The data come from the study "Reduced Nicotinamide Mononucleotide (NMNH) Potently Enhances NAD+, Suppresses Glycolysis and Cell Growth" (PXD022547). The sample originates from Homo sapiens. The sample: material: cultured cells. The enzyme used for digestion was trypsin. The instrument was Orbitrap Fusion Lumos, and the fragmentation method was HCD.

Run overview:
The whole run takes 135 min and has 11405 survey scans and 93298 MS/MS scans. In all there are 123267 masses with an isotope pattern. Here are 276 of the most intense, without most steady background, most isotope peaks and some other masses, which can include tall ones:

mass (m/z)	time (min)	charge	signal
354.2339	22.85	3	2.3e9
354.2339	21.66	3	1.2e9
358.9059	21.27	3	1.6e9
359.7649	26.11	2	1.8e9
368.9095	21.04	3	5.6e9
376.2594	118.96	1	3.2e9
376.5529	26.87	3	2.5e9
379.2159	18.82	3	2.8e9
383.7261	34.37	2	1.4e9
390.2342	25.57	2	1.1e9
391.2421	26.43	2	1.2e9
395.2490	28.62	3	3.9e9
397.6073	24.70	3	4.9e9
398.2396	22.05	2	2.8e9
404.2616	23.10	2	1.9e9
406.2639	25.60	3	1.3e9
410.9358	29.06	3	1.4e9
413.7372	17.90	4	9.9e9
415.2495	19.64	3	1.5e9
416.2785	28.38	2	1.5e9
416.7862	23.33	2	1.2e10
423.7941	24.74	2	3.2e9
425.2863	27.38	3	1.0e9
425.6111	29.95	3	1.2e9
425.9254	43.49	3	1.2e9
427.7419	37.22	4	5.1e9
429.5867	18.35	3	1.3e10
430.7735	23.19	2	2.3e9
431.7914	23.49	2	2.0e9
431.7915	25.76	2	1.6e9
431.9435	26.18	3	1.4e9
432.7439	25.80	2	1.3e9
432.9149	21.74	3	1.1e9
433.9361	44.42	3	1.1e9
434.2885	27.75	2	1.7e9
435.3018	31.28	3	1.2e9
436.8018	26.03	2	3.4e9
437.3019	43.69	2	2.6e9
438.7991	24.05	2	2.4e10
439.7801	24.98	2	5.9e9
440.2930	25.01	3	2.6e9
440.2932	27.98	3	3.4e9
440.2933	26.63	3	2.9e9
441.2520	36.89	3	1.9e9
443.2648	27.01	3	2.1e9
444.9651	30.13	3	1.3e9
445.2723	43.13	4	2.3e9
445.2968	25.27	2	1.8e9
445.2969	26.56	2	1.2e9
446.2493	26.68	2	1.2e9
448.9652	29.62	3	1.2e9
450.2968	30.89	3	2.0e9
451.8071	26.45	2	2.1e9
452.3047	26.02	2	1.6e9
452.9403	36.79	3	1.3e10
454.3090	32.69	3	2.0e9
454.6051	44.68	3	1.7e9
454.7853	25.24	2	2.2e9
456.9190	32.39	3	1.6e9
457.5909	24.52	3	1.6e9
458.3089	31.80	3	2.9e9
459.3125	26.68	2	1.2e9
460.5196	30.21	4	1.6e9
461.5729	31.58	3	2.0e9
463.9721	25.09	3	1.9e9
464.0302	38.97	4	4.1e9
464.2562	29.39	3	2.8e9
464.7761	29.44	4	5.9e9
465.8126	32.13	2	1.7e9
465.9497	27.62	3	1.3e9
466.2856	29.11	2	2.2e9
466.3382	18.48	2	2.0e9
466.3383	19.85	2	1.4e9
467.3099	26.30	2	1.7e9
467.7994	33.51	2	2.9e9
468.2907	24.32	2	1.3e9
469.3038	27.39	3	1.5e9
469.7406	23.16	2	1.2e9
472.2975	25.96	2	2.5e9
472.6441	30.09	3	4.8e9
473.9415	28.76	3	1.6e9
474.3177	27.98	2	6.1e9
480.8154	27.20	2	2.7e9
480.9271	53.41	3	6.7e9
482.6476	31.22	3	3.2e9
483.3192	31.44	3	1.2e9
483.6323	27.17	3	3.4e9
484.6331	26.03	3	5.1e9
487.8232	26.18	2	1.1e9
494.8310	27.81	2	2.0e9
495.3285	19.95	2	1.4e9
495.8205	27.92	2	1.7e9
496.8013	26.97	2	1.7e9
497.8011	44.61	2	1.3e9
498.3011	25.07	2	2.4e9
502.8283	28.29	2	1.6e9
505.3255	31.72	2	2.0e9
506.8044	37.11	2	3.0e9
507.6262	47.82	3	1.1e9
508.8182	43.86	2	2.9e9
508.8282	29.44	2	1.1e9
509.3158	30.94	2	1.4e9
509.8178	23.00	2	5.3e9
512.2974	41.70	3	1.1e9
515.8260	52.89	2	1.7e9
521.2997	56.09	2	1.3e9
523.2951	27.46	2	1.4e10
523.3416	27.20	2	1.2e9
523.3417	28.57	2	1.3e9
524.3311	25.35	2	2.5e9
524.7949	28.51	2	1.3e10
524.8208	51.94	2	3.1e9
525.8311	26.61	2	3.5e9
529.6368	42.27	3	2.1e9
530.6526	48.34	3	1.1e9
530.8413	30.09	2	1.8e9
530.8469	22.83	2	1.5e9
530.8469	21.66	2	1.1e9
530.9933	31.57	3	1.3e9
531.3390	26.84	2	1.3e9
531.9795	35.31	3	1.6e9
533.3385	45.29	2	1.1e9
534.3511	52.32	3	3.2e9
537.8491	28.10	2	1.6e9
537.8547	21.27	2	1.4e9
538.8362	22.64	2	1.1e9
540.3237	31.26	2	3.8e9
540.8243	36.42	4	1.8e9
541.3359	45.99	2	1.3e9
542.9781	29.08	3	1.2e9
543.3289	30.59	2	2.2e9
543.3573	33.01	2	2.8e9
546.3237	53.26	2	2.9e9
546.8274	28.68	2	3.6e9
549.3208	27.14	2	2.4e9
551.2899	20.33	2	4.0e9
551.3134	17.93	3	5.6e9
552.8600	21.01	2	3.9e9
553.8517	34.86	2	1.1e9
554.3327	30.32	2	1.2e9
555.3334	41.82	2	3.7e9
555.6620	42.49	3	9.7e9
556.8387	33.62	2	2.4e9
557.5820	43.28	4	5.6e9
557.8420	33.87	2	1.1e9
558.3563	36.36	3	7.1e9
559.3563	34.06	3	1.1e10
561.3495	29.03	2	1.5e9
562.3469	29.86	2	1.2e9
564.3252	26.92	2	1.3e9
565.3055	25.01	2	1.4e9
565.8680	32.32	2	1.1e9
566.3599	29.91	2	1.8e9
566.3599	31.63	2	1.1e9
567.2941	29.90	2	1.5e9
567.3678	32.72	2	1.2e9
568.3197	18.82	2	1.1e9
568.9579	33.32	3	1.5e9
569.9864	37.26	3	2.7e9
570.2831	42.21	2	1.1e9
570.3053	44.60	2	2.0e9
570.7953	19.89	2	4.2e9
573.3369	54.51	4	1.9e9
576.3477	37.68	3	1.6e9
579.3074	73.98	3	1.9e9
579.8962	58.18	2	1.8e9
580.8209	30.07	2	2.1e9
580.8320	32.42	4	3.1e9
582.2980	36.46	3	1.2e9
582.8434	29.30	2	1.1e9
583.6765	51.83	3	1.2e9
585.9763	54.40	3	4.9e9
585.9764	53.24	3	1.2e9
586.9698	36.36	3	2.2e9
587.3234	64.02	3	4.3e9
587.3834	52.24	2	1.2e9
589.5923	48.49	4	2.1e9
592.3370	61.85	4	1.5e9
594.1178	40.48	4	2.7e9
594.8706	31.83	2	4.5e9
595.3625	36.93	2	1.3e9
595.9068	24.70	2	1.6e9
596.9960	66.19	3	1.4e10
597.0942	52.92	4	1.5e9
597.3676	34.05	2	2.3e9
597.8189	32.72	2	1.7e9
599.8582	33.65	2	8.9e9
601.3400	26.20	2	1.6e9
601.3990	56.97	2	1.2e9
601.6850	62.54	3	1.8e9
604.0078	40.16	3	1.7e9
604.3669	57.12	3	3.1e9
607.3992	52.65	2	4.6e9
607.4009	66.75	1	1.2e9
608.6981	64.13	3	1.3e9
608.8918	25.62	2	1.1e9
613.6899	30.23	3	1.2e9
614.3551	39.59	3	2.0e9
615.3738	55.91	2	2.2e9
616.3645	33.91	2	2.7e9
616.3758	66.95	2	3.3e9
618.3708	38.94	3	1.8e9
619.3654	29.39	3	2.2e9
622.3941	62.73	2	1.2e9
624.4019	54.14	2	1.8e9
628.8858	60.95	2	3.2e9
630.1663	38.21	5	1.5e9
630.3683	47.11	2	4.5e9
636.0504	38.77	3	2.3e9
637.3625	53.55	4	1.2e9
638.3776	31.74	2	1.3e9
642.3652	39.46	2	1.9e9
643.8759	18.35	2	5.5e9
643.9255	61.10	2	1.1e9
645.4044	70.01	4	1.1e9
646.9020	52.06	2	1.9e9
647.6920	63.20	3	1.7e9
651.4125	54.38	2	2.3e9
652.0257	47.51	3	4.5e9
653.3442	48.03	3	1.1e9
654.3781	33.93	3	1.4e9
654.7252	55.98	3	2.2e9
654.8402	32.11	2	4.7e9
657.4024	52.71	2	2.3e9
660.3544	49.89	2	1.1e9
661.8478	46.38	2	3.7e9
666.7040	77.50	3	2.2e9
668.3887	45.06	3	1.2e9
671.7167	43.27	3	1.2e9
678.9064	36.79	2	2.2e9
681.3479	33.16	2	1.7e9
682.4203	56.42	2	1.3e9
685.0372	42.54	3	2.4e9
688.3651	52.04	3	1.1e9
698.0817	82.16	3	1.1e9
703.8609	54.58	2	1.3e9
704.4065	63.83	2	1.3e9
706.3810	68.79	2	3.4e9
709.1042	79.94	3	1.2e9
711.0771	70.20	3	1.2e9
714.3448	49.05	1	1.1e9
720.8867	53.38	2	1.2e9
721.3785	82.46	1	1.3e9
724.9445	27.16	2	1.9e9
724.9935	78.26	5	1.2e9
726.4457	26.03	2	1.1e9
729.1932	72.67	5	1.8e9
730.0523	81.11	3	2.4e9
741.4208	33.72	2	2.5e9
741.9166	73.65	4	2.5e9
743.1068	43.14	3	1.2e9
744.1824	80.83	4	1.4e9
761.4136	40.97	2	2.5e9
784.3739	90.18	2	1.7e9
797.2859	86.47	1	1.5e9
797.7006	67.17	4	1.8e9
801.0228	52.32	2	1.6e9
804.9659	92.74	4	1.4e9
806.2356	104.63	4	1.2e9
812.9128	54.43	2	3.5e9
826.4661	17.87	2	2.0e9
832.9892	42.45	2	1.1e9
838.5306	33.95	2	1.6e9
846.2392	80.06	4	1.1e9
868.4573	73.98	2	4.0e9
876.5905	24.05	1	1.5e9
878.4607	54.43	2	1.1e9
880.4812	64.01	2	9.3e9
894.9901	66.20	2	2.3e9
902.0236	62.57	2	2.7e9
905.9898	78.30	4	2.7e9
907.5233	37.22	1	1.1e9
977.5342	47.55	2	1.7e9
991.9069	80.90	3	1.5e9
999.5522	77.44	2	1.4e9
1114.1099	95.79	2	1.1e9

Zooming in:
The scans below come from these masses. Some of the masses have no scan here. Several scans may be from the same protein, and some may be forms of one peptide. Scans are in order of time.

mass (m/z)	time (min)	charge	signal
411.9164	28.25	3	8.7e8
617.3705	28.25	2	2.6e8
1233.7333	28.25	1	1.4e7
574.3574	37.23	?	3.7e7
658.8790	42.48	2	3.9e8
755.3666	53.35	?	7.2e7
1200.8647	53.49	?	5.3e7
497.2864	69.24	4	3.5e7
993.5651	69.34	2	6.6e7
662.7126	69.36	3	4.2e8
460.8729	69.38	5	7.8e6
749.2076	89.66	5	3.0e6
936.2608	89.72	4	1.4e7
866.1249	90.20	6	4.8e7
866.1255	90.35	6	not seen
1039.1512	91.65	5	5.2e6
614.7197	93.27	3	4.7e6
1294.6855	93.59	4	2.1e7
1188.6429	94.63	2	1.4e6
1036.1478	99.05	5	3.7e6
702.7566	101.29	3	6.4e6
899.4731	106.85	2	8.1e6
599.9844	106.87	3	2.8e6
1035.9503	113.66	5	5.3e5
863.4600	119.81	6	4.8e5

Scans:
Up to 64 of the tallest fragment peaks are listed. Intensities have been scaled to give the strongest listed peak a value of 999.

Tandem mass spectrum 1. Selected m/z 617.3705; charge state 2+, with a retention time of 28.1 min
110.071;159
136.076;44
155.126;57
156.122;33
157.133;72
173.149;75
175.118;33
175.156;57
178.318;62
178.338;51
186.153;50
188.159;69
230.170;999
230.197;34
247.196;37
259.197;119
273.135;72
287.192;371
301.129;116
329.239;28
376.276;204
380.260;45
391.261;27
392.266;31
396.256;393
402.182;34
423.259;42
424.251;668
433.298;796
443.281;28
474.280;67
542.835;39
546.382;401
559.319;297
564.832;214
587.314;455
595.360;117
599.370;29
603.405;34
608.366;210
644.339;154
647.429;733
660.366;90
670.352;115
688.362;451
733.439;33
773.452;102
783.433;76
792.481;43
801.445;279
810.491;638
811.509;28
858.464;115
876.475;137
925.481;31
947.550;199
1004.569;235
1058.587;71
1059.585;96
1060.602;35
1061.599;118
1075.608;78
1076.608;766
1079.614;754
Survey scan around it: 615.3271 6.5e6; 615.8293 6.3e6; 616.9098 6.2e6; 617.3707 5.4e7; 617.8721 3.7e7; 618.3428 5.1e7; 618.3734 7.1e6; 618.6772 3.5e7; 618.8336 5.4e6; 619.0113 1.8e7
Likeliest peptide: [TMT6plex]-GHYTIGK[TMT6plex] (secure, 99%)
Peak labels: immonium H = 110.071, immonium Y = 136.076, tag ion = 230.170, a1 = 259.197, int. HY-CO = 273.135, b1 = 287.192, int. HY = 301.129, y1 = 376.276, a2 = 396.256, b2 = 424.251, y2 = 433.298, y6(2+) = 474.280, y3 = 546.382, a3 = 559.319, b3 = 587.314, p-H2O(2+) = 608.366, y4 = 647.429, a4 = 660.366, b4-H2O = 670.352, b4 = 688.362, a5 = 773.452, b5-H2O = 783.433, y5-H2O = 792.481, b5 = 801.445, y5 = 810.491, b6 = 858.464, y6 = 947.550

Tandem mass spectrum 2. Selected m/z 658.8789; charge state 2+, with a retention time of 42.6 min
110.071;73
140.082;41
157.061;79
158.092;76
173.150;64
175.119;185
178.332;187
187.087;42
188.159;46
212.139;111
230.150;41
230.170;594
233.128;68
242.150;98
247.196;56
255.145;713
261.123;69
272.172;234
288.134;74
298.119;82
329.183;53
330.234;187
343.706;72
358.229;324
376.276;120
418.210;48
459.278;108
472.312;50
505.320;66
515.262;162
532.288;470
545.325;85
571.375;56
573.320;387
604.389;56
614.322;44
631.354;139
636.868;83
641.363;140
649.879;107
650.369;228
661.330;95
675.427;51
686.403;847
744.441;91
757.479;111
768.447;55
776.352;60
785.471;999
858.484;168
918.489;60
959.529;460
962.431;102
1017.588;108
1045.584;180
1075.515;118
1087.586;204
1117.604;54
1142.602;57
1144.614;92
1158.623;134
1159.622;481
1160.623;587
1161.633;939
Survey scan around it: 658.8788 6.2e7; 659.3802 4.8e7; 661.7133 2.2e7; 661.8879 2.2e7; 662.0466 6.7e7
Likeliest peptide: [TMT6plex]-QTNLVPYPR (secure, 99%)
Peak labels: y1-NH3 = 158.092, y1 = 175.119, tag ion = 230.170, int. PY-CO = 233.128, y2-NH3 = 255.145, int. PY = 261.123, y2 = 272.172, int. TNL = 329.183, a1 = 330.234, b1 = 358.229, y3-NH3 = 418.210, b2 = 459.278, y4-NH3 = 515.262, y4 = 532.288, a3 = 545.325, b3 = 573.320, y5 = 631.354, p-H2O(2+) = 649.879, p-NH3(2+) = 650.369, b4 = 686.403, y6 = 744.441, a5 = 757.479, b5-NH3 = 768.447, b5 = 785.471, y7 = 858.484, y8 = 959.529, a7 = 1017.588, b7 = 1045.584

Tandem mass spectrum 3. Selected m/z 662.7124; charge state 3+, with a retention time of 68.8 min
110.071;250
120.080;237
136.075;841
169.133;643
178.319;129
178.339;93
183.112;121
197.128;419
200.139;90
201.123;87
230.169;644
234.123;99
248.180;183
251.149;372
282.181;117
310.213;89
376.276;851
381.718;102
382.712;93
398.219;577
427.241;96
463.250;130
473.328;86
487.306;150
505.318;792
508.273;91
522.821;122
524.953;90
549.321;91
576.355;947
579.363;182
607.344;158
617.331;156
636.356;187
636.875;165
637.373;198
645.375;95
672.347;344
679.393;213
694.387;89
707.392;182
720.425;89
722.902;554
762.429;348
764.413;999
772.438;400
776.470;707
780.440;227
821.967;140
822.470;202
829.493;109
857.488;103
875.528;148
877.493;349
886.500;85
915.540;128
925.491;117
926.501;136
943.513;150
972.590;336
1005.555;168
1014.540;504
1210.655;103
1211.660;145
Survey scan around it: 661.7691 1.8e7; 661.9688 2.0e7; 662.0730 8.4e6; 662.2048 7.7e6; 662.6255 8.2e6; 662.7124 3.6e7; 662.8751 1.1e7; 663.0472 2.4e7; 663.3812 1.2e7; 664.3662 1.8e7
Likeliest peptide: IHFPLATYAPVISAEK[TMT6plex] (secure, 99%)
Peak labels: immonium H = 110.071, immonium F = 120.080, immonium Y = 136.075, int. PV-CO = 169.133, int. IS-H2O = 183.112, int. PV = 197.128, int. IS = 201.123, tag ion = 230.169, b2 = 251.149, int. PLA = 282.181, int. PVI = 310.213, y1 = 376.276, b7-H2O(2+) = 381.718, b3 = 398.219, b8-H2O(2+) = 463.250, y2-H2O = 487.306, y2 = 505.318, y3 = 576.355, int. PLATYA = 617.331, y4-H2O = 645.375, b6 = 679.393, b7-H2O = 762.429, y5 = 776.470, b7 = 780.440, b8-H2O = 925.491, b8-H2O+i = 926.501, b8 = 943.513, y7 = 972.590, b9 = 1014.540, b11 = 1210.655, b11+i = 1211.660

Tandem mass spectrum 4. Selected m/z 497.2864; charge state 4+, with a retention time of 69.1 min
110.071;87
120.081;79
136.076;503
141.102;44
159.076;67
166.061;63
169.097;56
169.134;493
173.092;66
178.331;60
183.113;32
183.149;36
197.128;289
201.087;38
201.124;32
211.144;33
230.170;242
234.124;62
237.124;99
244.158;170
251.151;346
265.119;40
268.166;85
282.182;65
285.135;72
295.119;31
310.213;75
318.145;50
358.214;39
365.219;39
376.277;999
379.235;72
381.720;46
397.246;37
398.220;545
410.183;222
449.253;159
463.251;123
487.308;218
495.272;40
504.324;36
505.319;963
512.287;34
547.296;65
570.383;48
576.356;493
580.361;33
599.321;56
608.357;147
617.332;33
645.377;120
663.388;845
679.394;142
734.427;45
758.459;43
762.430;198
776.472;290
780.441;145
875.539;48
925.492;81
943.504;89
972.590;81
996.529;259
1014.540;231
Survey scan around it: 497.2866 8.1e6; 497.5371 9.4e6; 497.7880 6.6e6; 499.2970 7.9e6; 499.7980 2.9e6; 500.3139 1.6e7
The same neutral mass as scan 3, at another charge and at about the same time. Recurring here: that scan's b7, b8, b9, y1, y2, y3, y5 and y7.
Likeliest peptide: IHFPLATYAPVISAEK[TMT6plex] (secure, 99%)
Peak labels: immonium H = 110.071, immonium F = 120.081, immonium Y = 136.076, int. AP-CO = 141.102, int. SA = 159.076, int. AP = 169.097, int. PV-CO = 169.134, int. AT = 173.092, int. IS-H2O = 183.113, int. PL-CO = 183.149, int. PV = 197.128, int. AE = 201.087, int. IS = 201.124, int. PL = 211.144, tag ion = 230.170, int. TY-CO = 237.124, y2-H2O(2+) = 244.158, b2 = 251.151, int. TY = 265.119, int. APV = 268.166, int. PLA = 282.182, int. HF = 285.135, int. PVI = 310.213, int. FPL = 358.214, y1 = 376.277, b7-H2O(2+) = 381.720, int. PVIS = 397.246, b3 = 398.220, b8-H2O(2+) = 463.251, y2-H2O = 487.308, b4 = 495.272, y2 = 505.319, b10-H2O(2+) = 547.296, y3 = 576.356, a5 = 580.361, b5 = 608.357, int. PLATYA = 617.332, y4-H2O = 645.377, y4 = 663.388, b6 = 679.394, y5-H2O = 758.459, b7-H2O = 762.430, y5 = 776.472, b7 = 780.441, y6 = 875.539, b8-H2O = 925.492, b8 = 943.504, y7 = 972.590, b9-H2O = 996.529, b9 = 1014.540

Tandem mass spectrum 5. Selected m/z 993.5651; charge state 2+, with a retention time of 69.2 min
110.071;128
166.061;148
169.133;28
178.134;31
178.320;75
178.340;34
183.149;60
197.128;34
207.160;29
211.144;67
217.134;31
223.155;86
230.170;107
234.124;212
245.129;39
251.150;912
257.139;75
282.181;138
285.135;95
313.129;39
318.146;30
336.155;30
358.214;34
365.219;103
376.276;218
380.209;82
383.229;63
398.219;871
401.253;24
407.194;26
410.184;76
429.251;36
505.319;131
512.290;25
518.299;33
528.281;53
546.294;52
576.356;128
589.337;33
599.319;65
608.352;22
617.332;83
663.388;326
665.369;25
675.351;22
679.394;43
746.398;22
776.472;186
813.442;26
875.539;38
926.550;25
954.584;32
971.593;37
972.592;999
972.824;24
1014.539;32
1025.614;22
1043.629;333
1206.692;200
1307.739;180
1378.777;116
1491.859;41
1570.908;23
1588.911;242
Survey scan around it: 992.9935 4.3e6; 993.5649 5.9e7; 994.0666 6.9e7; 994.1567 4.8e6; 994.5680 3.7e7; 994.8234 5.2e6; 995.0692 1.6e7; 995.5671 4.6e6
The same neutral mass as scan 3, at another charge and at about the same time. Recurring here: that scan's b3, b6, b9, y1, y2, y3, y5 and y7.
Likeliest peptide: IHFPLATYAPVISAEK[TMT6plex] (secure, 99%)
Peak labels: immonium H = 110.071, int. PV-CO = 169.133, int. PL-CO = 183.149, int. PV = 197.128, int. PL = 211.144, int. FP-CO = 217.134, a2 = 223.155, tag ion = 230.170, int. FP = 245.129, b2 = 251.150, int. HF-CO = 257.139, int. PLA = 282.181, int. HF = 285.135, int. ATY-H2O = 318.146, int. ATY = 336.155, int. FPL = 358.214, y1 = 376.276, b3-H2O = 380.209, int. PLAT = 383.229, b3 = 398.219, int. ATYA = 407.194, int. FPLA = 429.251, y2 = 505.319, int. PLATY = 546.294, y3 = 576.356, b5 = 608.352, int. PLATYA = 617.332, y4 = 663.388, b6 = 679.394, y5 = 776.472, y6 = 875.539, y7-H2O = 954.584, y7 = 972.592, b9 = 1014.539, y8-H2O = 1025.614, y8 = 1043.629, y9 = 1206.692, y10 = 1307.739, y11 = 1378.777, y12 = 1491.859, y13-H2O = 1570.908, y13 = 1588.911

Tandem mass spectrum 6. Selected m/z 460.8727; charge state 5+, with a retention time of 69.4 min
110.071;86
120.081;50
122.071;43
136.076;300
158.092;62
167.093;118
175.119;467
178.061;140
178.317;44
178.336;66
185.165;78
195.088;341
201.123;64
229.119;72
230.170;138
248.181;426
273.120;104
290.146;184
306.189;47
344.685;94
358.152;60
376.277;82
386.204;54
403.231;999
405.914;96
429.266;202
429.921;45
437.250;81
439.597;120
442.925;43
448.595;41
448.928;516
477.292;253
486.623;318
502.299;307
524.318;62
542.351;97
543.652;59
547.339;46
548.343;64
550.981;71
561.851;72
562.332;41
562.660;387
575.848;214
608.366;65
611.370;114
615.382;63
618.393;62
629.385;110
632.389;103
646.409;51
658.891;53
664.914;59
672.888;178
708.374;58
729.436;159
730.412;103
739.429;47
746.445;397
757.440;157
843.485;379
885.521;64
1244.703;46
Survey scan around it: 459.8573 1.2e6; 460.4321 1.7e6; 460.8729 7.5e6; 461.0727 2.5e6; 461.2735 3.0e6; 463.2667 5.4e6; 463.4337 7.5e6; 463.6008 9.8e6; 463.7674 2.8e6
Likeliest peptide: [TMT6plex]-GHYTIGK[TMT6plex]EIIDLVLDR (secure, 99%)
Peak labels: immonium H = 110.071, immonium Y = 136.076, y1-NH3 = 158.092, y1 = 175.119, int. ID-CO = 201.123, int. ID = 229.119, tag ion = 230.170, y2-NH3 = 273.120, y2 = 290.146, b4(2+) = 344.685, y3-NH3 = 386.204, y3 = 403.231, b7(3+) = 405.914, b8(3+) = 448.928, b9(3+) = 486.623, y4 = 502.299, b10(3+) = 524.318, b11(3+) = 562.660, b7(2+) = 608.366, y5 = 615.382, b8(2+) = 672.888, b9(2+) = 729.436, y6 = 730.412

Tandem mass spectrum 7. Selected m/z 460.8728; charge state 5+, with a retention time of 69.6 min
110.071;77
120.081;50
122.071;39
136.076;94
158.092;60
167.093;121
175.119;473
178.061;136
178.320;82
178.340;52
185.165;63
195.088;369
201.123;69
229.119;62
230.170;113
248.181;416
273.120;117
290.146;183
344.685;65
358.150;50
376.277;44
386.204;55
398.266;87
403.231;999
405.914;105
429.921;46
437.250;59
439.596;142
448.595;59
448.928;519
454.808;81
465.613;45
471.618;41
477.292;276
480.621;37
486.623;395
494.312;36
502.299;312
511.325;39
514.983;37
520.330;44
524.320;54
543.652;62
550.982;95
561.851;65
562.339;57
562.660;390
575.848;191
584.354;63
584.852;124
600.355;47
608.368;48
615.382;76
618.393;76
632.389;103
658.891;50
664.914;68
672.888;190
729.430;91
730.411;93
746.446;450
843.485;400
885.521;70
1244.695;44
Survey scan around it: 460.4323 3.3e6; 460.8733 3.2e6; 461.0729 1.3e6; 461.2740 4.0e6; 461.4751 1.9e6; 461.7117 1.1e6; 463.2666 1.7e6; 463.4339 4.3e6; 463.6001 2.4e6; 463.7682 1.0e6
The same precursor as scan 6 and at about the same time. Shared peaks include scan 6's b10(3+), b11(3+), y1, y2, y3, y4, y5 and y6.
Likeliest peptide: [TMT6plex]-GHYTIGK[TMT6plex]EIIDLVLDR (secure, 99%)
Peak labels: immonium H = 110.071, immonium Y = 136.076, y1-NH3 = 158.092, y1 = 175.119, int. ID-CO = 201.123, int. ID = 229.119, tag ion = 230.170, y2-NH3 = 273.120, y2 = 290.146, b4(2+) = 344.685, y3-NH3 = 386.204, y3 = 403.231, b7(3+) = 405.914, b8(3+) = 448.928, b9(3+) = 486.623, y4 = 502.299, b10(3+) = 524.320, b11(3+) = 562.660, b12(3+) = 600.355, b7(2+) = 608.368, y5 = 615.382, b8(2+) = 672.888, b9(2+) = 729.430, y6 = 730.411

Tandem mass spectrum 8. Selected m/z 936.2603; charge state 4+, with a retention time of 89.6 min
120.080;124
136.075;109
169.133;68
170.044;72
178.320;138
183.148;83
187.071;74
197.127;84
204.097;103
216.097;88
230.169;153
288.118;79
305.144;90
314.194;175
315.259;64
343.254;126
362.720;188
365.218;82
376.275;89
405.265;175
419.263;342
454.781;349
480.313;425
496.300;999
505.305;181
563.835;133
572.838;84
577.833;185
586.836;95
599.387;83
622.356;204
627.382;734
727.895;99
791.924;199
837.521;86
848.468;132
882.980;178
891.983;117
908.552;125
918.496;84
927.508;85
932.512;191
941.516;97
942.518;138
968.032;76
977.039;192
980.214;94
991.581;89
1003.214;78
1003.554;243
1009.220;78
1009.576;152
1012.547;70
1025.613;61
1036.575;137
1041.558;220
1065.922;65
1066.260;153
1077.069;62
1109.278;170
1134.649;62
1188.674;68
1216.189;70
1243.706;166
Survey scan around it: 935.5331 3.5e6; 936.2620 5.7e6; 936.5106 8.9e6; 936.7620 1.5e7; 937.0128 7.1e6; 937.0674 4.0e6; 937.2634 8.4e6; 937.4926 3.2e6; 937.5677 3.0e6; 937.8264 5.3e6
Likeliest peptide: [TMT6plex]-IHFPLATYAPVISAEK[TMT6plex]AYHEQLSVAEITNA (secure, 99%)
Peak labels: immonium F = 120.080, immonium Y = 136.075, int. PV-CO = 169.133, y2-NH3 = 187.071, int. PV = 197.127, y2 = 204.097, int. TN = 216.097, tag ion = 230.169, y3-NH3 = 288.118, y3 = 305.144, b3(2+) = 314.194, a1 = 315.259, b1 = 343.254, b4(2+) = 362.720, b5(2+) = 419.263, b6(2+) = 454.781, b2 = 480.313, b7-H2O(2+) = 496.300, b7(2+) = 505.305, b8-H2O(2+) = 577.833, b8(2+) = 586.836, a3 = 599.387, b9(2+) = 622.356, b3 = 627.382, b5 = 837.521, b6 = 908.552, b21(3+) = 942.518, b22(3+) = 980.214, b7-H2O = 991.581, b23(3+) = 1009.220, b25(3+) = 1065.922, b25(3+)+i = 1066.260, b17(2+) = 1134.649, b18(2+) = 1216.189, b9 = 1243.706

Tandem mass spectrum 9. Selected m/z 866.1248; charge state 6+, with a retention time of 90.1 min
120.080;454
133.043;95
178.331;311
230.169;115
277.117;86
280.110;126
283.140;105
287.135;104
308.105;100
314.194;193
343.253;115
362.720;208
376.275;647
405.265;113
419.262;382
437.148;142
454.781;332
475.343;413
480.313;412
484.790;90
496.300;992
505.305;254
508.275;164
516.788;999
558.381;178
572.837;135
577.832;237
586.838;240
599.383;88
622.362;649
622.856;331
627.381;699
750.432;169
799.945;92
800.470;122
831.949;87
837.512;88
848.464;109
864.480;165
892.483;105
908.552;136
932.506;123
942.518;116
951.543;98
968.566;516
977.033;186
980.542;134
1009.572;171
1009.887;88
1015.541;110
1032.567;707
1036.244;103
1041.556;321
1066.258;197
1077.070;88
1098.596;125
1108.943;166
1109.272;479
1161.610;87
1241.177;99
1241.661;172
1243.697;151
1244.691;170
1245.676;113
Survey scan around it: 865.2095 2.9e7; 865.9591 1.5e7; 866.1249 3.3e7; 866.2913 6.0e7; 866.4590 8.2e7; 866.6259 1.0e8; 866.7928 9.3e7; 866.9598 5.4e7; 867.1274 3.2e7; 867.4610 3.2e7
Relative to scan 8, this peptide measures about 1449.69 Da heavier. The peaks in common include that scan's b5, b5(2+), b6, b6(2+), b7(2+), b8(2+), b9 and b21(3+).
Likeliest peptide: [TMT6plex]-IHFPLATYAPVISAEK[TMT6plex]AYHEQLSVAEITNAC[Carbamidomethyl]FEPANQM[Oxidation]VK[TMT6plex] (probable, 90%)
Peak labels: immonium F = 120.080, immonium C(cam) = 133.043, tag ion = 230.169, int. FE = 277.117, int. C[Carbamidomethyl]F-CO = 280.110, int. PAN = 283.140, int. TNA = 287.135, int. C[Carbamidomethyl]F = 308.105, b3(2+) = 314.194, b1 = 343.253, b4(2+) = 362.720, y1 = 376.275, b5(2+) = 419.262, int. C[Carbamidomethyl]FE = 437.148, b6(2+) = 454.781, y2 = 475.343, b2 = 480.313, y7-CH4SO(2+) = 484.790, b7-H2O(2+) = 496.300, b7(2+) = 505.305, y7-NH3(2+) = 508.275, y7(2+) = 516.788, y3-CH4SO = 558.381, b8-H2O(2+) = 577.832, b8(2+) = 586.838, a3 = 599.383, b3 = 627.381, y4 = 750.432, b5 = 837.512, y5 = 864.480, b6 = 908.552, b21(3+) = 942.518, y7-CH4SO = 968.566, y7-NH3 = 1015.541, y7 = 1032.567, b26(3+) = 1108.943, b26(3+)+i = 1109.272, y8 = 1161.610, b9 = 1243.697, b9+i = 1244.691

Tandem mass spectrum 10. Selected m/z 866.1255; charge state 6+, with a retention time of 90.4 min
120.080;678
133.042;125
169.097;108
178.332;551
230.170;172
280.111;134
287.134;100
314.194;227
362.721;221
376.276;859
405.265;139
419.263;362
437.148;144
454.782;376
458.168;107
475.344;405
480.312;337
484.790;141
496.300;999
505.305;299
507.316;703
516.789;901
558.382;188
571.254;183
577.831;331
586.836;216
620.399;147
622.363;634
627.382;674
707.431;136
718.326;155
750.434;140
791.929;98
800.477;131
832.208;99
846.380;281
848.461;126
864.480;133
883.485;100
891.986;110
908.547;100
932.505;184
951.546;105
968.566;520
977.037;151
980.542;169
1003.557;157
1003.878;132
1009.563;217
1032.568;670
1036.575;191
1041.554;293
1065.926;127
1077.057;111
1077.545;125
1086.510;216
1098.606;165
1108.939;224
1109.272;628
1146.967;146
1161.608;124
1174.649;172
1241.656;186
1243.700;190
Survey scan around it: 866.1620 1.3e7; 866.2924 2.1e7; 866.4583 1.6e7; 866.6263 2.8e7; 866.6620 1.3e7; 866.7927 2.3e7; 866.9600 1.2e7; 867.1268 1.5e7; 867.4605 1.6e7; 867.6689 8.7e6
The same precursor as scan 9 and at about the same time. Recurring here: that scan's b26(3+), y1, y2, y4, y5, y7, y7(2+) and y8.
Likeliest peptide: [TMT6plex]-IHFPLATYAPVISAEK[TMT6plex]AYHEQLSVAEITNAC[Carbamidomethyl]FEPANQM[Oxidation]VK[TMT6plex] (probable, 90%)
Peak labels: immonium F = 120.080, immonium C(cam) = 133.042, int. AP = 169.097, tag ion = 230.170, int. TNA = 287.134, b3(2+) = 314.194, b4(2+) = 362.721, y1 = 376.276, b5(2+) = 419.263, int. C[Carbamidomethyl]FE = 437.148, b6(2+) = 454.782, y2 = 475.344, b2 = 480.312, y7-CH4SO(2+) = 484.790, b7-H2O(2+) = 496.300, b7(2+) = 505.305, y7(2+) = 516.789, y3-CH4SO = 558.382, b8-H2O(2+) = 577.831, b8(2+) = 586.836, b3 = 627.382, y4 = 750.434, y5-CH4SO = 800.477, y5 = 864.480, b6 = 908.547, y7-CH4SO = 968.566, y7 = 1032.568, b25(3+) = 1065.926, b26(3+) = 1108.939, b26(3+)+i = 1109.272, y8 = 1161.608, b9 = 1243.700

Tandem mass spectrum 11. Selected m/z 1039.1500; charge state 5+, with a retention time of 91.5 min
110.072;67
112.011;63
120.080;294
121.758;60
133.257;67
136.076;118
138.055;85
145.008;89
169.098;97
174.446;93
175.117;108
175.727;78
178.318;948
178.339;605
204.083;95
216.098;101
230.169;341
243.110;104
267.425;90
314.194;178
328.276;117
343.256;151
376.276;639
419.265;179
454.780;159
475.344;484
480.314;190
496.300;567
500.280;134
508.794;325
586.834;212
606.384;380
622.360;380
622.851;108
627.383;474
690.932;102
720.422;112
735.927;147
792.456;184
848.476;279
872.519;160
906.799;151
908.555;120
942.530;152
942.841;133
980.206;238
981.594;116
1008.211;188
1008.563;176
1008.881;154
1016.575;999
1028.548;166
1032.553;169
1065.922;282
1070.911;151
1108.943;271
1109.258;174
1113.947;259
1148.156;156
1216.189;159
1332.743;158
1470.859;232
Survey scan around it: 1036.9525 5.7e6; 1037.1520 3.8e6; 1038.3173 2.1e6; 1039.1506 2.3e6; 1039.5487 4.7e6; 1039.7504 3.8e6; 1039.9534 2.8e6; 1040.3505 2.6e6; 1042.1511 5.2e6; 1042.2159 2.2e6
Same neutral mass as scan 10, in a different charge state. A modification may sit on another residue here, which would move the fragments between the two sites. Recurring here: scan 10's b3, b3(2+), b5(2+), b6, b6(2+), b8(2+), y1 and y2.
Likeliest peptide: [TMT6plex]-IHFPLATYAPVISAEK[TMT6plex]AYH[Oxidation]EQLSVAEITNAC[Carbamidomethyl]FEPANQMVK[TMT6plex] (probable, 85%) or something unlisted (outside chance, 15%)
Peak labels: immonium H = 110.072, immonium F = 120.080, immonium Y = 136.076, int. AP = 169.098, int. TN = 216.098, tag ion = 230.169, int. NQ = 243.110, b3(2+) = 314.194, b1 = 343.256, y1 = 376.276, b5(2+) = 419.265, b6(2+) = 454.780, y2 = 475.344, b2 = 480.314, b7-H2O(2+) = 496.300, y7-NH3(2+) = 500.280, y7(2+) = 508.794, b8(2+) = 586.834, y3 = 606.384, b9(2+) = 622.360, b3 = 627.383, b11(2+) = 720.422, y5 = 848.476, b6 = 908.555, y7 = 1016.575, b18(2+) = 1216.189

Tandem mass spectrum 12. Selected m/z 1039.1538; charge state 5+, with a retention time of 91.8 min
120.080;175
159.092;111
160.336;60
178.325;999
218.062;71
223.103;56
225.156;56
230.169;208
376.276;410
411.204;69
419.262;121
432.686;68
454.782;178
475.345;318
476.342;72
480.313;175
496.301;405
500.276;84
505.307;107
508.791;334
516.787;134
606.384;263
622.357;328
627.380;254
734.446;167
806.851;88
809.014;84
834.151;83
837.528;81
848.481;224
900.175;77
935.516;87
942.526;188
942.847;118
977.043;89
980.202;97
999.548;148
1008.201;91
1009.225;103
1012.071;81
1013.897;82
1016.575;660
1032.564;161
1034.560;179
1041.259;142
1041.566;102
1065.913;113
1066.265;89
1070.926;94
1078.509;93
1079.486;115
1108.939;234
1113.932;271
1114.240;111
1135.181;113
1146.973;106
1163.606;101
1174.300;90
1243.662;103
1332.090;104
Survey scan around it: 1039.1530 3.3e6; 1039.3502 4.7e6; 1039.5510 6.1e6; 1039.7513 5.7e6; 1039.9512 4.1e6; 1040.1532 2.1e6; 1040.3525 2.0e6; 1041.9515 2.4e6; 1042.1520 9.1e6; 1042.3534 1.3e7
Same precursor as scan 11 and at about the same time. Recurring here: that scan's b6(2+), b9(2+), y1, y2, y3, y5, y7 and y7(2+).
Likeliest peptide: [TMT6plex]-IHFPLATYAPVISAEK[TMT6plex]AYH[Oxidation]EQLSVAEITNAC[Carbamidomethyl]FEPANQMVK[TMT6plex] (uncertain, 60%) or [TMT6plex]-IHFPLATYAP[Oxidation]VISAEK[TMT6plex]AYHEQLSVAEITNAC[Carbamidomethyl]FEPANQMVK[TMT6plex] (outside chance, 25%) or something unlisted (outside chance, 15%)
Peak labels (best match): immonium F = 120.080, tag ion = 230.169, y1 = 376.276, b5(2+) = 419.262, b6(2+) = 454.782, y2 = 475.345, b2 = 480.313, b7-H2O(2+) = 496.301, y7-NH3(2+) = 500.276, b7(2+) = 505.307, y7(2+) = 508.791, y3 = 606.384, b9(2+) = 622.357, b3 = 627.380, y4 = 734.446, b5 = 837.528, y5 = 848.481, y7-NH3 = 999.548, y7 = 1016.575

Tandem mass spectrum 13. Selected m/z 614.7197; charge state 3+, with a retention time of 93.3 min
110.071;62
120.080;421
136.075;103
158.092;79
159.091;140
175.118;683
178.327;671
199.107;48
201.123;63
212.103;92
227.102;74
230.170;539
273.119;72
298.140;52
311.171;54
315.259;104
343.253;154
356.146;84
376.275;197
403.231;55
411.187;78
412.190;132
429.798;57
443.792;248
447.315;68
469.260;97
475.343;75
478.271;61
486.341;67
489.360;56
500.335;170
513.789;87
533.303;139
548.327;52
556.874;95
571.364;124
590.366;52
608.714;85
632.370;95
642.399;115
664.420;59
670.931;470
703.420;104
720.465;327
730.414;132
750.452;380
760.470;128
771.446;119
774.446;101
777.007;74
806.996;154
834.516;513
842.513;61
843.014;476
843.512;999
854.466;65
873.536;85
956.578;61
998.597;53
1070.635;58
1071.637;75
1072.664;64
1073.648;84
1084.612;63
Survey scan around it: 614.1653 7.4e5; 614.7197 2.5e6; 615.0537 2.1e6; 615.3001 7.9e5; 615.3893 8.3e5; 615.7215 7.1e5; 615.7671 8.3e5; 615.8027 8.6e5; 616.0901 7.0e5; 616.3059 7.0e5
Compared with scan 6, the neutral mass is about 458.19 Da lighter. Shared peaks include scan 6's y1, y3 and y6. Shifted by that mass, divided by the ion's charge: scan 6's b8(2+) to 443.792 (b4(2+) here), b9(2+) to 500.335 (b5(2+) here).
Likeliest peptide: [TMT6plex]-IGK[TMT6plex]EIIDLVLDR (secure, 99%)
Peak labels: y1-NH3 = 158.092, y1 = 175.118, tag ion = 230.170, y2-NH3 = 273.119, a1 = 315.259, b1 = 343.253, y3 = 403.231, b4(2+) = 443.792, b5(2+) = 500.335, b6(2+) = 556.874, p-H2O(3+) = 608.714, b8(2+) = 670.931, b9(2+) = 720.465, y6 = 730.414, y11(2+) = 750.452, b10(2+) = 777.007, b11(2+) = 834.516, y8 = 956.578

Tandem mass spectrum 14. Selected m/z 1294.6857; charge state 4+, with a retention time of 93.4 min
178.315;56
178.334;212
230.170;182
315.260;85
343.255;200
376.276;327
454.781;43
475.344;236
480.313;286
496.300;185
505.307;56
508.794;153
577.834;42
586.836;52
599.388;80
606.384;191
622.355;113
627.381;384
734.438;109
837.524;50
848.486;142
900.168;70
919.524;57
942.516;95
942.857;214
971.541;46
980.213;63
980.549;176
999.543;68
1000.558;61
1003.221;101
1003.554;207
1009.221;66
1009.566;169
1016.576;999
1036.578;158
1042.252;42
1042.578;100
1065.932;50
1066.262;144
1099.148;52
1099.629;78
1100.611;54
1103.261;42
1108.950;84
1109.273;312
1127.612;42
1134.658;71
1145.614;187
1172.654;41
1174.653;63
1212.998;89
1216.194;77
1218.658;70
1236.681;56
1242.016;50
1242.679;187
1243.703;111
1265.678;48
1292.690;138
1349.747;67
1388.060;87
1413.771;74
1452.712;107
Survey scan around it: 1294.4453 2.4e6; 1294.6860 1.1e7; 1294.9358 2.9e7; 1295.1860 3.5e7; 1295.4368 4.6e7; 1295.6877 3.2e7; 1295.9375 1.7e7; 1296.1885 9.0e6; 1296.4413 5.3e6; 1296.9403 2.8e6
Relative to scan 9, this peptide measures about 15.99 Da lighter. The peaks in common include that scan's b6(2+), b7(2+), b8(2+), b9, b21(3+), b26(3+), y1 and y2. Shifted by that mass, divided by the ion's charge: scan 9's y4 to 734.438, y5 to 848.486, y7 to 1016.576, y7(2+) to 508.794, y8 to 1145.614.
Likeliest peptide: [TMT6plex]-IHFPLATYAPVISAEK[TMT6plex]AYHEQLSVAEITNAC[Carbamidomethyl]FEPANQMVK[TMT6plex] (secure, 99%)
Peak labels: tag ion = 230.170, a1 = 315.260, b1 = 343.255, y1 = 376.276, b6(2+) = 454.781, y2 = 475.344, b2 = 480.313, b7-H2O(2+) = 496.300, b7(2+) = 505.307, y7(2+) = 508.794, b8-H2O(2+) = 577.834, b8(2+) = 586.836, a3 = 599.388, y3 = 606.384, b9(2+) = 622.355, b3 = 627.381, y4 = 734.438, b5 = 837.524, y5 = 848.486, y6 = 919.524, b21(3+) = 942.516, b21(3+)+i = 942.857, b22(3+) = 980.213, b22(3+)+i = 980.549, y7-NH3 = 999.543, b23(3+) = 1009.221, y7 = 1016.576, b24(3+) = 1042.252, b24(3+)+i = 1042.578, b25(3+) = 1065.932, b25(3+)+i = 1066.262, b16(2+) = 1099.148, b26(3+) = 1108.950, y8-H2O = 1127.612, b17(2+) = 1134.658, y8 = 1145.614, b8 = 1172.654, b18(2+) = 1216.194, b30(3+) = 1242.016, b9 = 1243.703, y9 = 1292.690, y10 = 1452.712

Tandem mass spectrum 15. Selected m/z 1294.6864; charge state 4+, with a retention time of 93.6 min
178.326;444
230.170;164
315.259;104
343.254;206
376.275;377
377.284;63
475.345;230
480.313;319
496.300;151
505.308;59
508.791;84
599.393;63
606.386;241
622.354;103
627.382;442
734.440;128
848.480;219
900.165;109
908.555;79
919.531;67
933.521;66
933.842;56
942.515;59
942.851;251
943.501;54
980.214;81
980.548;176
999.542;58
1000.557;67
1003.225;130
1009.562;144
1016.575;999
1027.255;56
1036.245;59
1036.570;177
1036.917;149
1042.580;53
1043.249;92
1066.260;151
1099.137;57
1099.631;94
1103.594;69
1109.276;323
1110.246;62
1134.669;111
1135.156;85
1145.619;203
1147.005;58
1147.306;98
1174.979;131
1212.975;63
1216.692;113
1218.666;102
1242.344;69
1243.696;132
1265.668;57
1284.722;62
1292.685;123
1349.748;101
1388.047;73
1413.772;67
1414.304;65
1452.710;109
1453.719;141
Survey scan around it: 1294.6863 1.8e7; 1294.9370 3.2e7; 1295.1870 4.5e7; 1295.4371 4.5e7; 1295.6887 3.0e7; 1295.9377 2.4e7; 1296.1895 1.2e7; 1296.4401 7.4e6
The same precursor as scan 14 and at about the same time. Shared peaks include that scan's y4, y5, y6, y7, y7(2+), y8, y9 and y10.
Likeliest peptide: [TMT6plex]-IHFPLATYAPVISAEK[TMT6plex]AYHEQLSVAEITNAC[Carbamidomethyl]FEPANQMVK[TMT6plex] (secure, 99%)
Peak labels: tag ion = 230.170, a1 = 315.259, b1 = 343.254, y1 = 376.275, y2 = 475.345, b2 = 480.313, b7-H2O(2+) = 496.300, b7(2+) = 505.308, y7(2+) = 508.791, a3 = 599.393, y3 = 606.386, b9(2+) = 622.354, b3 = 627.382, y4 = 734.440, y5 = 848.480, b6 = 908.555, y6 = 919.531, b21(3+) = 942.515, b22(3+) = 980.214, b22(3+)+i = 980.548, y7-NH3 = 999.542, y7 = 1016.575, b16(2+) = 1099.137, b16(2+)+i = 1099.631, b17(2+) = 1134.669, y8 = 1145.619, b9 = 1243.696, b19(2+) = 1284.722, y9 = 1292.685, y10 = 1452.710, y10+i = 1453.719

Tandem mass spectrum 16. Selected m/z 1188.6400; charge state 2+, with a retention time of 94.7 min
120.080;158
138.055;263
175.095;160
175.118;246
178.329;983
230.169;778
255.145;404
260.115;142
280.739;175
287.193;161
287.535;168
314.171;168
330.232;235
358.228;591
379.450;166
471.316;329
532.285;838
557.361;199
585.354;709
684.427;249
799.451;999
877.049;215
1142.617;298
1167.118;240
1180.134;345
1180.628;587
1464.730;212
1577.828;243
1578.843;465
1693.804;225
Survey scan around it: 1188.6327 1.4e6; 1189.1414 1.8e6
Likeliest peptide: [TMT6plex]-GALNVDLTEFQTNLVPYPR (secure, 99%)
Peak labels: immonium F = 120.080, y1 = 175.118, tag ion = 230.169, y2-NH3 = 255.145, b1 = 287.193, a2 = 330.232, b2 = 358.228, b3 = 471.316, y4 = 532.285, a4 = 557.361, b4 = 585.354, b5 = 684.427, b6 = 799.451, b9 = 1142.617, p-NH3(2+) = 1180.134, p-NH3(2+)+i = 1180.628, y12 = 1464.730, y13 = 1577.828

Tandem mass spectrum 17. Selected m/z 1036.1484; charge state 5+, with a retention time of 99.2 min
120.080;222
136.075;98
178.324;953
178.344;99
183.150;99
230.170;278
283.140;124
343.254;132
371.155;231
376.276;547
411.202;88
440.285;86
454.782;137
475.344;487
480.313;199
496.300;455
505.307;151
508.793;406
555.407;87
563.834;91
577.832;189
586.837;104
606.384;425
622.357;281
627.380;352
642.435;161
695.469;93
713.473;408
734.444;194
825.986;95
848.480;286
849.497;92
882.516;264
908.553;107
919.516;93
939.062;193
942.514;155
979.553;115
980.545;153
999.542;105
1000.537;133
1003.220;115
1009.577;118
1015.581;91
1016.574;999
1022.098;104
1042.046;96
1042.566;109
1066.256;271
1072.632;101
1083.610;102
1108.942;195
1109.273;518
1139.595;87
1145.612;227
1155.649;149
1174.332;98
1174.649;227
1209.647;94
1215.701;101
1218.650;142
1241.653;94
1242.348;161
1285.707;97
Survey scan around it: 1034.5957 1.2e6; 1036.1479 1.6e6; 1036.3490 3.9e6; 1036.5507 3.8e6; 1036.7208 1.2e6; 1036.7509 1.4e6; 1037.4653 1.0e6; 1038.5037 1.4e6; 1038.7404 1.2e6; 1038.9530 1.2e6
Likeliest peptide: [TMT6plex]-IHFPLATYAPVISAEK[TMT6plex]AYHEQLSVAEITNAC[Carbamidomethyl]FEPANQMVK[TMT6plex] at M+1 (uncertain, 50%) or [TMT6plex]-IHFPLATYAPVISAEK[TMT6plex]AYHEQLSVAEITN[Deamidated]AC[Carbamidomethyl]FEPANQMVK[TMT6plex] (outside chance, 30%) or [TMT6plex]-IHFPLATYAPVISAEK[TMT6plex]AYHEQ[Deamidated]LSVAEITNAC[Carbamidomethyl]FEPANQMVK[TMT6plex] (outside chance, 5%) or something unlisted (outside chance, 15%)
Peak labels (best match): immonium F = 120.080, immonium Y = 136.075, tag ion = 230.170, int. PAN = 283.140, b1 = 343.254, y1 = 376.276, int. PANQ = 411.202, b6(2+) = 454.782, y2 = 475.344, b2 = 480.313, b7-H2O(2+) = 496.300, b7(2+) = 505.307, y7(2+) = 508.793, b8-H2O(2+) = 577.832, b8(2+) = 586.837, y3 = 606.384, b9(2+) = 622.357, b3 = 627.380, y4 = 734.444, y5 = 848.480, b6 = 908.553, y6 = 919.516, b21(3+) = 942.514, y7-NH3 = 999.542, y7-NH3+i = 1000.537, y7 = 1016.574, b26(3+) = 1108.942, b26(3+)+i = 1109.273, y8 = 1145.612

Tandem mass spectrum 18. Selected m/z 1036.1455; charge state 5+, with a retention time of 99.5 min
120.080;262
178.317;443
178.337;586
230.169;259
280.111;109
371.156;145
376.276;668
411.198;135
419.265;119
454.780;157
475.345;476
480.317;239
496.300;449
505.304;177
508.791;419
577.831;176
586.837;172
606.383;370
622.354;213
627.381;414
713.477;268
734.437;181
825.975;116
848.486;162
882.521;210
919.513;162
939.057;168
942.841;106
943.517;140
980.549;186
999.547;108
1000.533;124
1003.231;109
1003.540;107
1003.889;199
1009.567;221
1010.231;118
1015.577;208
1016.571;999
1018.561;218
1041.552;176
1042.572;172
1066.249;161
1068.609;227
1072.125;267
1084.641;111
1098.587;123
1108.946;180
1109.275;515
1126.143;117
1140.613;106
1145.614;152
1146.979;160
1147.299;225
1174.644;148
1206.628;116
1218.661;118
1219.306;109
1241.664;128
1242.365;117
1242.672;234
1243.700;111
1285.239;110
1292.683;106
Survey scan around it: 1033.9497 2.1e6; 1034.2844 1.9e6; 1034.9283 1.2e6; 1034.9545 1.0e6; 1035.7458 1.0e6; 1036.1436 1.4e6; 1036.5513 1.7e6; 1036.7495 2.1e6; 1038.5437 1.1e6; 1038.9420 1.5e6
Compared with scan 15, the neutral mass is about 0.97 Da heavier. Recurring here: scan 15's y3, y4, y5, y6, y7, y7(2+), y8 and y9.
Likeliest peptide: [TMT6plex]-IHFPLATYAPVISAEK[TMT6plex]AYHEQLSVAEITN[Deamidated]AC[Carbamidomethyl]FEPANQMVK[TMT6plex] (favoured, 70%) or [TMT6plex]-IHFPLATYAPVISAEK[TMT6plex]AYHEQ[Deamidated]LSVAEITNAC[Carbamidomethyl]FEPANQMVK[TMT6plex] (outside chance, 10%) or something unlisted (outside chance, 20%)
Peak labels (best match): immonium F = 120.080, tag ion = 230.169, y1 = 376.276, int. PANQ = 411.198, b5(2+) = 419.265, b6(2+) = 454.780, y2 = 475.345, b2 = 480.317, b7-H2O(2+) = 496.300, b7(2+) = 505.304, y7(2+) = 508.791, b8-H2O(2+) = 577.831, b8(2+) = 586.837, y3 = 606.383, b9(2+) = 622.354, b3 = 627.381, y4 = 734.437, y5 = 848.486, y6 = 919.513, y7-NH3 = 999.547, y7 = 1016.571, b26(3+) = 1108.946, b26(3+)+i = 1109.275, b17-NH3(2+) = 1126.143, y8 = 1145.614, b29(3+) = 1218.661, b9 = 1243.700, y9 = 1292.683

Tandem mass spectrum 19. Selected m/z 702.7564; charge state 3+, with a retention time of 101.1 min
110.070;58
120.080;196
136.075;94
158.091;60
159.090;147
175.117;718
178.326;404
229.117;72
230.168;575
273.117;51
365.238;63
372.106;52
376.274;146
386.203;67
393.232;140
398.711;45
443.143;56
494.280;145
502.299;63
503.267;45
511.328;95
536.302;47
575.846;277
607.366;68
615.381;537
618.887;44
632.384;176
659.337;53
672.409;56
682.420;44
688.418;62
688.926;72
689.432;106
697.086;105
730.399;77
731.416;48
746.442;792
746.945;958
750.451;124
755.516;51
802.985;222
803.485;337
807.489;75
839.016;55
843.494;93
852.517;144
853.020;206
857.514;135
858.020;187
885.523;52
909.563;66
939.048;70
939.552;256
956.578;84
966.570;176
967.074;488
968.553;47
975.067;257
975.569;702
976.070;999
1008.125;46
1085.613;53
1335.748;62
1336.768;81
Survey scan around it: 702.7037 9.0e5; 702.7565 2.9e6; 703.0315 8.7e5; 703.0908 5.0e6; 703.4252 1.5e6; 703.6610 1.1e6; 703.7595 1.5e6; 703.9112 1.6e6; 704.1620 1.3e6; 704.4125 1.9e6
Against scan 6, the neutral mass is about 194.08 Da lighter. Shared peaks include that scan's y1, y4, y5 and y6. Moved by the same mass, divided by the ion's charge: scan 6's b7(2+) to 511.328 (b5(2+) here), b8(2+) to 575.846 (b6(2+) here), b9(2+) to 632.384 (b7(2+) here).
Likeliest peptide: [TMT6plex]-YTIGK[TMT6plex]EIIDLVLDR (secure, 99%)
Peak labels: immonium Y = 136.075, y1-NH3 = 158.091, y1 = 175.117, int. ID = 229.117, tag ion = 230.168, y2-NH3 = 273.117, a1 = 365.238, y3-NH3 = 386.203, b1 = 393.232, b2 = 494.280, y4 = 502.299, b5(2+) = 511.328, b6(2+) = 575.846, b3 = 607.366, y5 = 615.381, b7(2+) = 632.384, b8(2+) = 688.926, b8(2+)+i = 689.432, p-NH3(3+) = 697.086, y6 = 730.399, b9(2+) = 746.442, b9(2+)+i = 746.945, y11(2+) = 750.451, b10(2+) = 802.985, b10(2+)+i = 803.485, y7 = 843.494, b11(2+) = 852.517, b11(2+)+i = 853.020, y13(2+) = 857.514, y13(2+)+i = 858.020, y8-NH3 = 939.552, y8 = 956.578, b13(2+) = 966.570, y9 = 1085.613

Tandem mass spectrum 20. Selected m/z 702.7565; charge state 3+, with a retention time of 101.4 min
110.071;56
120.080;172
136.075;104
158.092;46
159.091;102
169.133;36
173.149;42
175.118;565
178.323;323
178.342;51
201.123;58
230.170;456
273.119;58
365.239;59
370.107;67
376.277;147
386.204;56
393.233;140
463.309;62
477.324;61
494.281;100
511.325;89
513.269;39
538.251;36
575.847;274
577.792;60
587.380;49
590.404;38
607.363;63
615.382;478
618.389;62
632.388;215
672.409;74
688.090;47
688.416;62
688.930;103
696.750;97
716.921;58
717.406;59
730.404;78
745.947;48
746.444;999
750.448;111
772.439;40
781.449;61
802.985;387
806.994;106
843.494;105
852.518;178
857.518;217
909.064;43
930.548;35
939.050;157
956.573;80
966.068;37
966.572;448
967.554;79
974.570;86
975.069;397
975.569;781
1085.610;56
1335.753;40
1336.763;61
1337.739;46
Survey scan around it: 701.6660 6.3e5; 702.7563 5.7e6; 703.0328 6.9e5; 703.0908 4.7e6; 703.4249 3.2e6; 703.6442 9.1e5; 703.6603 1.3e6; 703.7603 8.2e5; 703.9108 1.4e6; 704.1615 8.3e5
Same precursor as scan 19 and at about the same time. The peaks in common include scan 19's y1, y5, y6, y7, y8, y9, y11(2+) and y13(2+).
Likeliest peptide: [TMT6plex]-YTIGK[TMT6plex]EIIDLVLDR (secure, 99%)
Peak labels: immonium Y = 136.075, y1-NH3 = 158.092, y1 = 175.118, tag ion = 230.170, y2-NH3 = 273.119, a1 = 365.239, y3-NH3 = 386.204, b1 = 393.233, b2 = 494.281, b5(2+) = 511.325, b6(2+) = 575.847, b3 = 607.363, y5 = 615.382, b7(2+) = 632.388, b8(2+) = 688.930, p-H2O(3+) = 696.750, y6 = 730.404, b9(2+) = 746.444, y11(2+) = 750.448, b10(2+) = 802.985, y12(2+) = 806.994, y7 = 843.494, b11(2+) = 852.518, y13(2+) = 857.518, b12(2+) = 909.064, y8 = 956.573, b13(2+) = 966.572, y9 = 1085.610

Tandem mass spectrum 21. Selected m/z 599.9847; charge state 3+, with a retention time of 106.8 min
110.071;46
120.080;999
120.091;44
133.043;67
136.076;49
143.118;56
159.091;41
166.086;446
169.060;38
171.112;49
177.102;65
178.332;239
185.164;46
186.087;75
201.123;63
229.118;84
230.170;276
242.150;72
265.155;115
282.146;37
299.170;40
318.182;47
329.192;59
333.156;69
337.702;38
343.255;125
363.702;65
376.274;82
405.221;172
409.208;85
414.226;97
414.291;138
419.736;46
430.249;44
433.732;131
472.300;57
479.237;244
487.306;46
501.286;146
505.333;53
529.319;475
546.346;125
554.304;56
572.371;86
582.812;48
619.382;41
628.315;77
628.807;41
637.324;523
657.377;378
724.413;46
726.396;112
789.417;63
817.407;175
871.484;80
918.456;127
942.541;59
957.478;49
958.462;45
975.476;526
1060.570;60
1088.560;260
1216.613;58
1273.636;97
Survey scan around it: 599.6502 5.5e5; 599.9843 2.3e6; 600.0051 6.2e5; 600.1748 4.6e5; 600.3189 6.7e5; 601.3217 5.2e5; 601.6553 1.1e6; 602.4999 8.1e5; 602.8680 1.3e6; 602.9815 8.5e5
Likeliest peptide: [TMT6plex]-LADQC[Carbamidomethyl]TGLQGFLVF (secure, 99%)
Peak labels: immonium F = 120.080, immonium C(cam) = 133.043, int. GL-CO = 143.118, y1 = 166.086, int. GL = 171.112, int. QG = 186.087, tag ion = 230.170, int. LQ = 242.150, y2 = 265.155, int. GLQ = 299.170, int. GFL = 318.182, int. QGF = 333.156, b1 = 343.255, b2 = 414.291, b3 = 529.319, b4 = 657.377, a5 = 789.417, b5 = 817.407, b6 = 918.456, b7 = 975.476, a8 = 1060.570, b8 = 1088.560, b9 = 1216.613, b10 = 1273.636

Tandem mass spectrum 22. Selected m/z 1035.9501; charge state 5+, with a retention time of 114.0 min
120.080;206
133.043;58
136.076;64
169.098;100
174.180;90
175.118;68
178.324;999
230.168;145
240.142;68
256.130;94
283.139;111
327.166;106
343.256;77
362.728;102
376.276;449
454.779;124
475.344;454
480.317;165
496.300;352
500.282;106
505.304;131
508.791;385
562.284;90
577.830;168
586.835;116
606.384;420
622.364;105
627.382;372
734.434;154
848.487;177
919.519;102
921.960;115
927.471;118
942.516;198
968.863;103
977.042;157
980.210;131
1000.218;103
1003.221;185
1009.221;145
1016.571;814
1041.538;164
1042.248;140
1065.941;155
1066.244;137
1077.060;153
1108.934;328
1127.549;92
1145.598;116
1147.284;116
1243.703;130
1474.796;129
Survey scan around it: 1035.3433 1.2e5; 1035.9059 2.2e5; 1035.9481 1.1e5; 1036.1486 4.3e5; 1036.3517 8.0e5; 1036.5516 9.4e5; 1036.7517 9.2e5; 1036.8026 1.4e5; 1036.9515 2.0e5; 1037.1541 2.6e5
The same neutral mass as scan 14, in a different charge state, but 21 min later. Recurring here: scan 14's y1, y2, y3, y4, y5, y6, y7 and y7(2+).
Likeliest peptide: [TMT6plex]-IHFPLATYAPVISAEK[TMT6plex]AYHEQLSVAEITNAC[Carbamidomethyl]FEPANQMVK[TMT6plex] (secure, 99%)
Peak labels: immonium F = 120.080, immonium C(cam) = 133.043, immonium Y = 136.076, int. AP = 169.098, int. PAN = 283.139, b1 = 343.256, y1 = 376.276, b6(2+) = 454.779, y2 = 475.344, b2 = 480.317, b7-H2O(2+) = 496.300, y7-NH3(2+) = 500.282, b7(2+) = 505.304, y7(2+) = 508.791, b8-H2O(2+) = 577.830, b8(2+) = 586.835, y3 = 606.384, b9(2+) = 622.364, b3 = 627.382, y4 = 734.434, y5 = 848.487, y6 = 919.519, b21(3+) = 942.516, b22(3+) = 980.210, b23(3+) = 1009.221, y7 = 1016.571, b24(3+) = 1042.248, b26(3+) = 1108.934, b9 = 1243.703

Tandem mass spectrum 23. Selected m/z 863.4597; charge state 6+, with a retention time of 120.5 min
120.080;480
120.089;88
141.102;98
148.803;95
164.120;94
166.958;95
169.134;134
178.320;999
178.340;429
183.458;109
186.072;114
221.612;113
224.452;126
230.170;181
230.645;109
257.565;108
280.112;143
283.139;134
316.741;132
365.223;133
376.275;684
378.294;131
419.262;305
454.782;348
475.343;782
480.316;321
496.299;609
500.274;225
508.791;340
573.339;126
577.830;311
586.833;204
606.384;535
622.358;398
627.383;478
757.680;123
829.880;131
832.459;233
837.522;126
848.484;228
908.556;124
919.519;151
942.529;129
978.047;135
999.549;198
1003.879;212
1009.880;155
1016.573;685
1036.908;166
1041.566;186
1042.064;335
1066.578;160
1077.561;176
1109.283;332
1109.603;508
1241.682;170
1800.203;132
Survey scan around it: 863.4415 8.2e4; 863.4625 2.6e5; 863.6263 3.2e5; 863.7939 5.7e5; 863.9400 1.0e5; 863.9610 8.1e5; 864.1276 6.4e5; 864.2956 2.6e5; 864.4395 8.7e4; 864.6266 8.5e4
Same neutral mass as scan 22, in a different charge state, but 7 min later. The peaks in common include scan 22's b21(3+), y1, y2, y3, y5, y6, y7 and y7(2+).
Likeliest peptide: [TMT6plex]-IHFPLATYAPVISAEK[TMT6plex]AYHEQLSVAEITNAC[Carbamidomethyl]FEPANQMVK[TMT6plex] (probable, 90%)
Peak labels: immonium F = 120.080, tag ion = 230.170, int. PAN = 283.139, y1 = 376.275, b5(2+) = 419.262, b6(2+) = 454.782, y2 = 475.343, b2 = 480.316, b7-H2O(2+) = 496.299, y7-NH3(2+) = 500.274, y7(2+) = 508.791, b8-H2O(2+) = 577.830, b8(2+) = 586.833, y3 = 606.384, b9(2+) = 622.358, b3 = 627.383, b5 = 837.522, y5 = 848.484, b6 = 908.556, y6 = 919.519, b21(3+) = 942.529, y7-NH3 = 999.549, y7 = 1016.573

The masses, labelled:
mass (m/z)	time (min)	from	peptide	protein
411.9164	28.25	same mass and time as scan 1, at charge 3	[TMT6plex]-GHYTIGK[TMT6plex]	TUBA1B (or a close relative)
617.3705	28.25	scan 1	[TMT6plex]-GHYTIGK[TMT6plex]	TUBA1B (or a close relative)
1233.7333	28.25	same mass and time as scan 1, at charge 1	[TMT6plex]-GHYTIGK[TMT6plex]	TUBA1B (or a close relative)
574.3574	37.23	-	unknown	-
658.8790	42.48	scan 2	[TMT6plex]-QTNLVPYPR	TUBA1B (or a close relative)
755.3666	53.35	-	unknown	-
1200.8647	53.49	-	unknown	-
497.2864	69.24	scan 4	IHFPLATYAPVISAEK[TMT6plex]	TUBA1B (or a close relative)
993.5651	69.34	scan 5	IHFPLATYAPVISAEK[TMT6plex]	TUBA1B (or a close relative)
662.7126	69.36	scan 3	IHFPLATYAPVISAEK[TMT6plex]	TUBA1B (or a close relative)
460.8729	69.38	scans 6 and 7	[TMT6plex]-GHYTIGK[TMT6plex]EIIDLVLDR	TUBA1B (or a close relative)
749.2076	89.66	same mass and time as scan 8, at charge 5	[TMT6plex]-IHFPLATYAPVISAEK[TMT6plex]AYHEQLSVAEITNA	TUBA1B (or a close relative)
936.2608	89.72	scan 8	[TMT6plex]-IHFPLATYAPVISAEK[TMT6plex]AYHEQLSVAEITNA	TUBA1B (or a close relative)
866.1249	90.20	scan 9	[TMT6plex]-IHFPLATYAPVISAEK[TMT6plex]AYHEQLSVAEITNAC[Carbamidomethyl]FEPANQM[Oxidation]VK[TMT6plex]	TUBA1B (or a close relative)
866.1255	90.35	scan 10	[TMT6plex]-IHFPLATYAPVISAEK[TMT6plex]AYHEQLSVAEITNAC[Carbamidomethyl]FEPANQM[Oxidation]VK[TMT6plex]	TUBA1B (or a close relative)
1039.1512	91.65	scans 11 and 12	[TMT6plex]-IHFPLATYAPVISAEK[TMT6plex]AYH[Oxidation]EQLSVAEITNAC[Carbamidomethyl]FEPANQMVK[TMT6plex]	TUBA1B (or a close relative)
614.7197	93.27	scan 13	[TMT6plex]-IGK[TMT6plex]EIIDLVLDR	TUBA1B (or a close relative)
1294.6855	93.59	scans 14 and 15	[TMT6plex]-IHFPLATYAPVISAEK[TMT6plex]AYHEQLSVAEITNAC[Carbamidomethyl]FEPANQMVK[TMT6plex]	TUBA1B (or a close relative)
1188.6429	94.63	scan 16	[TMT6plex]-GALNVDLTEFQTNLVPYPR	TUBA1B (or a close relative)
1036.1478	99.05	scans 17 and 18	[TMT6plex]-IHFPLATYAPVISAEK[TMT6plex]AYHEQLSVAEITN[Deamidated]AC[Carbamidomethyl]FEPANQMVK[TMT6plex] (uncertain)	TUBA1B (or a close relative), if the peptide is right
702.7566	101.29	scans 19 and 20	[TMT6plex]-YTIGK[TMT6plex]EIIDLVLDR	TUBA1B (or a close relative)
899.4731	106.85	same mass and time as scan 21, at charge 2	[TMT6plex]-LADQC[Carbamidomethyl]TGLQGFLVF	TUBA1B (or a close relative)
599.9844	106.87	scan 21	[TMT6plex]-LADQC[Carbamidomethyl]TGLQGFLVF	TUBA1B (or a close relative)
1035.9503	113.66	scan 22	[TMT6plex]-IHFPLATYAPVISAEK[TMT6plex]AYHEQLSVAEITNAC[Carbamidomethyl]FEPANQMVK[TMT6plex]	TUBA1B (or a close relative)
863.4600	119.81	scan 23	[TMT6plex]-IHFPLATYAPVISAEK[TMT6plex]AYHEQLSVAEITNAC[Carbamidomethyl]FEPANQMVK[TMT6plex]	TUBA1B (or a close relative)

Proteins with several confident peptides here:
- Scans 1, 2, 3, 4, 5, 6, 7, 8, 9, 10, 11, 12, 13, 14, 15, 16, 17, 19, 20, 21, 22 and 23: 10 peptides of Tubulin alpha-1B chain (TUBA1B, P68363). These scans cover residues 106-121, 125-138 and 246-304 of its 451 residues. Each could also come from a close relative. Scan 18 may belong here too.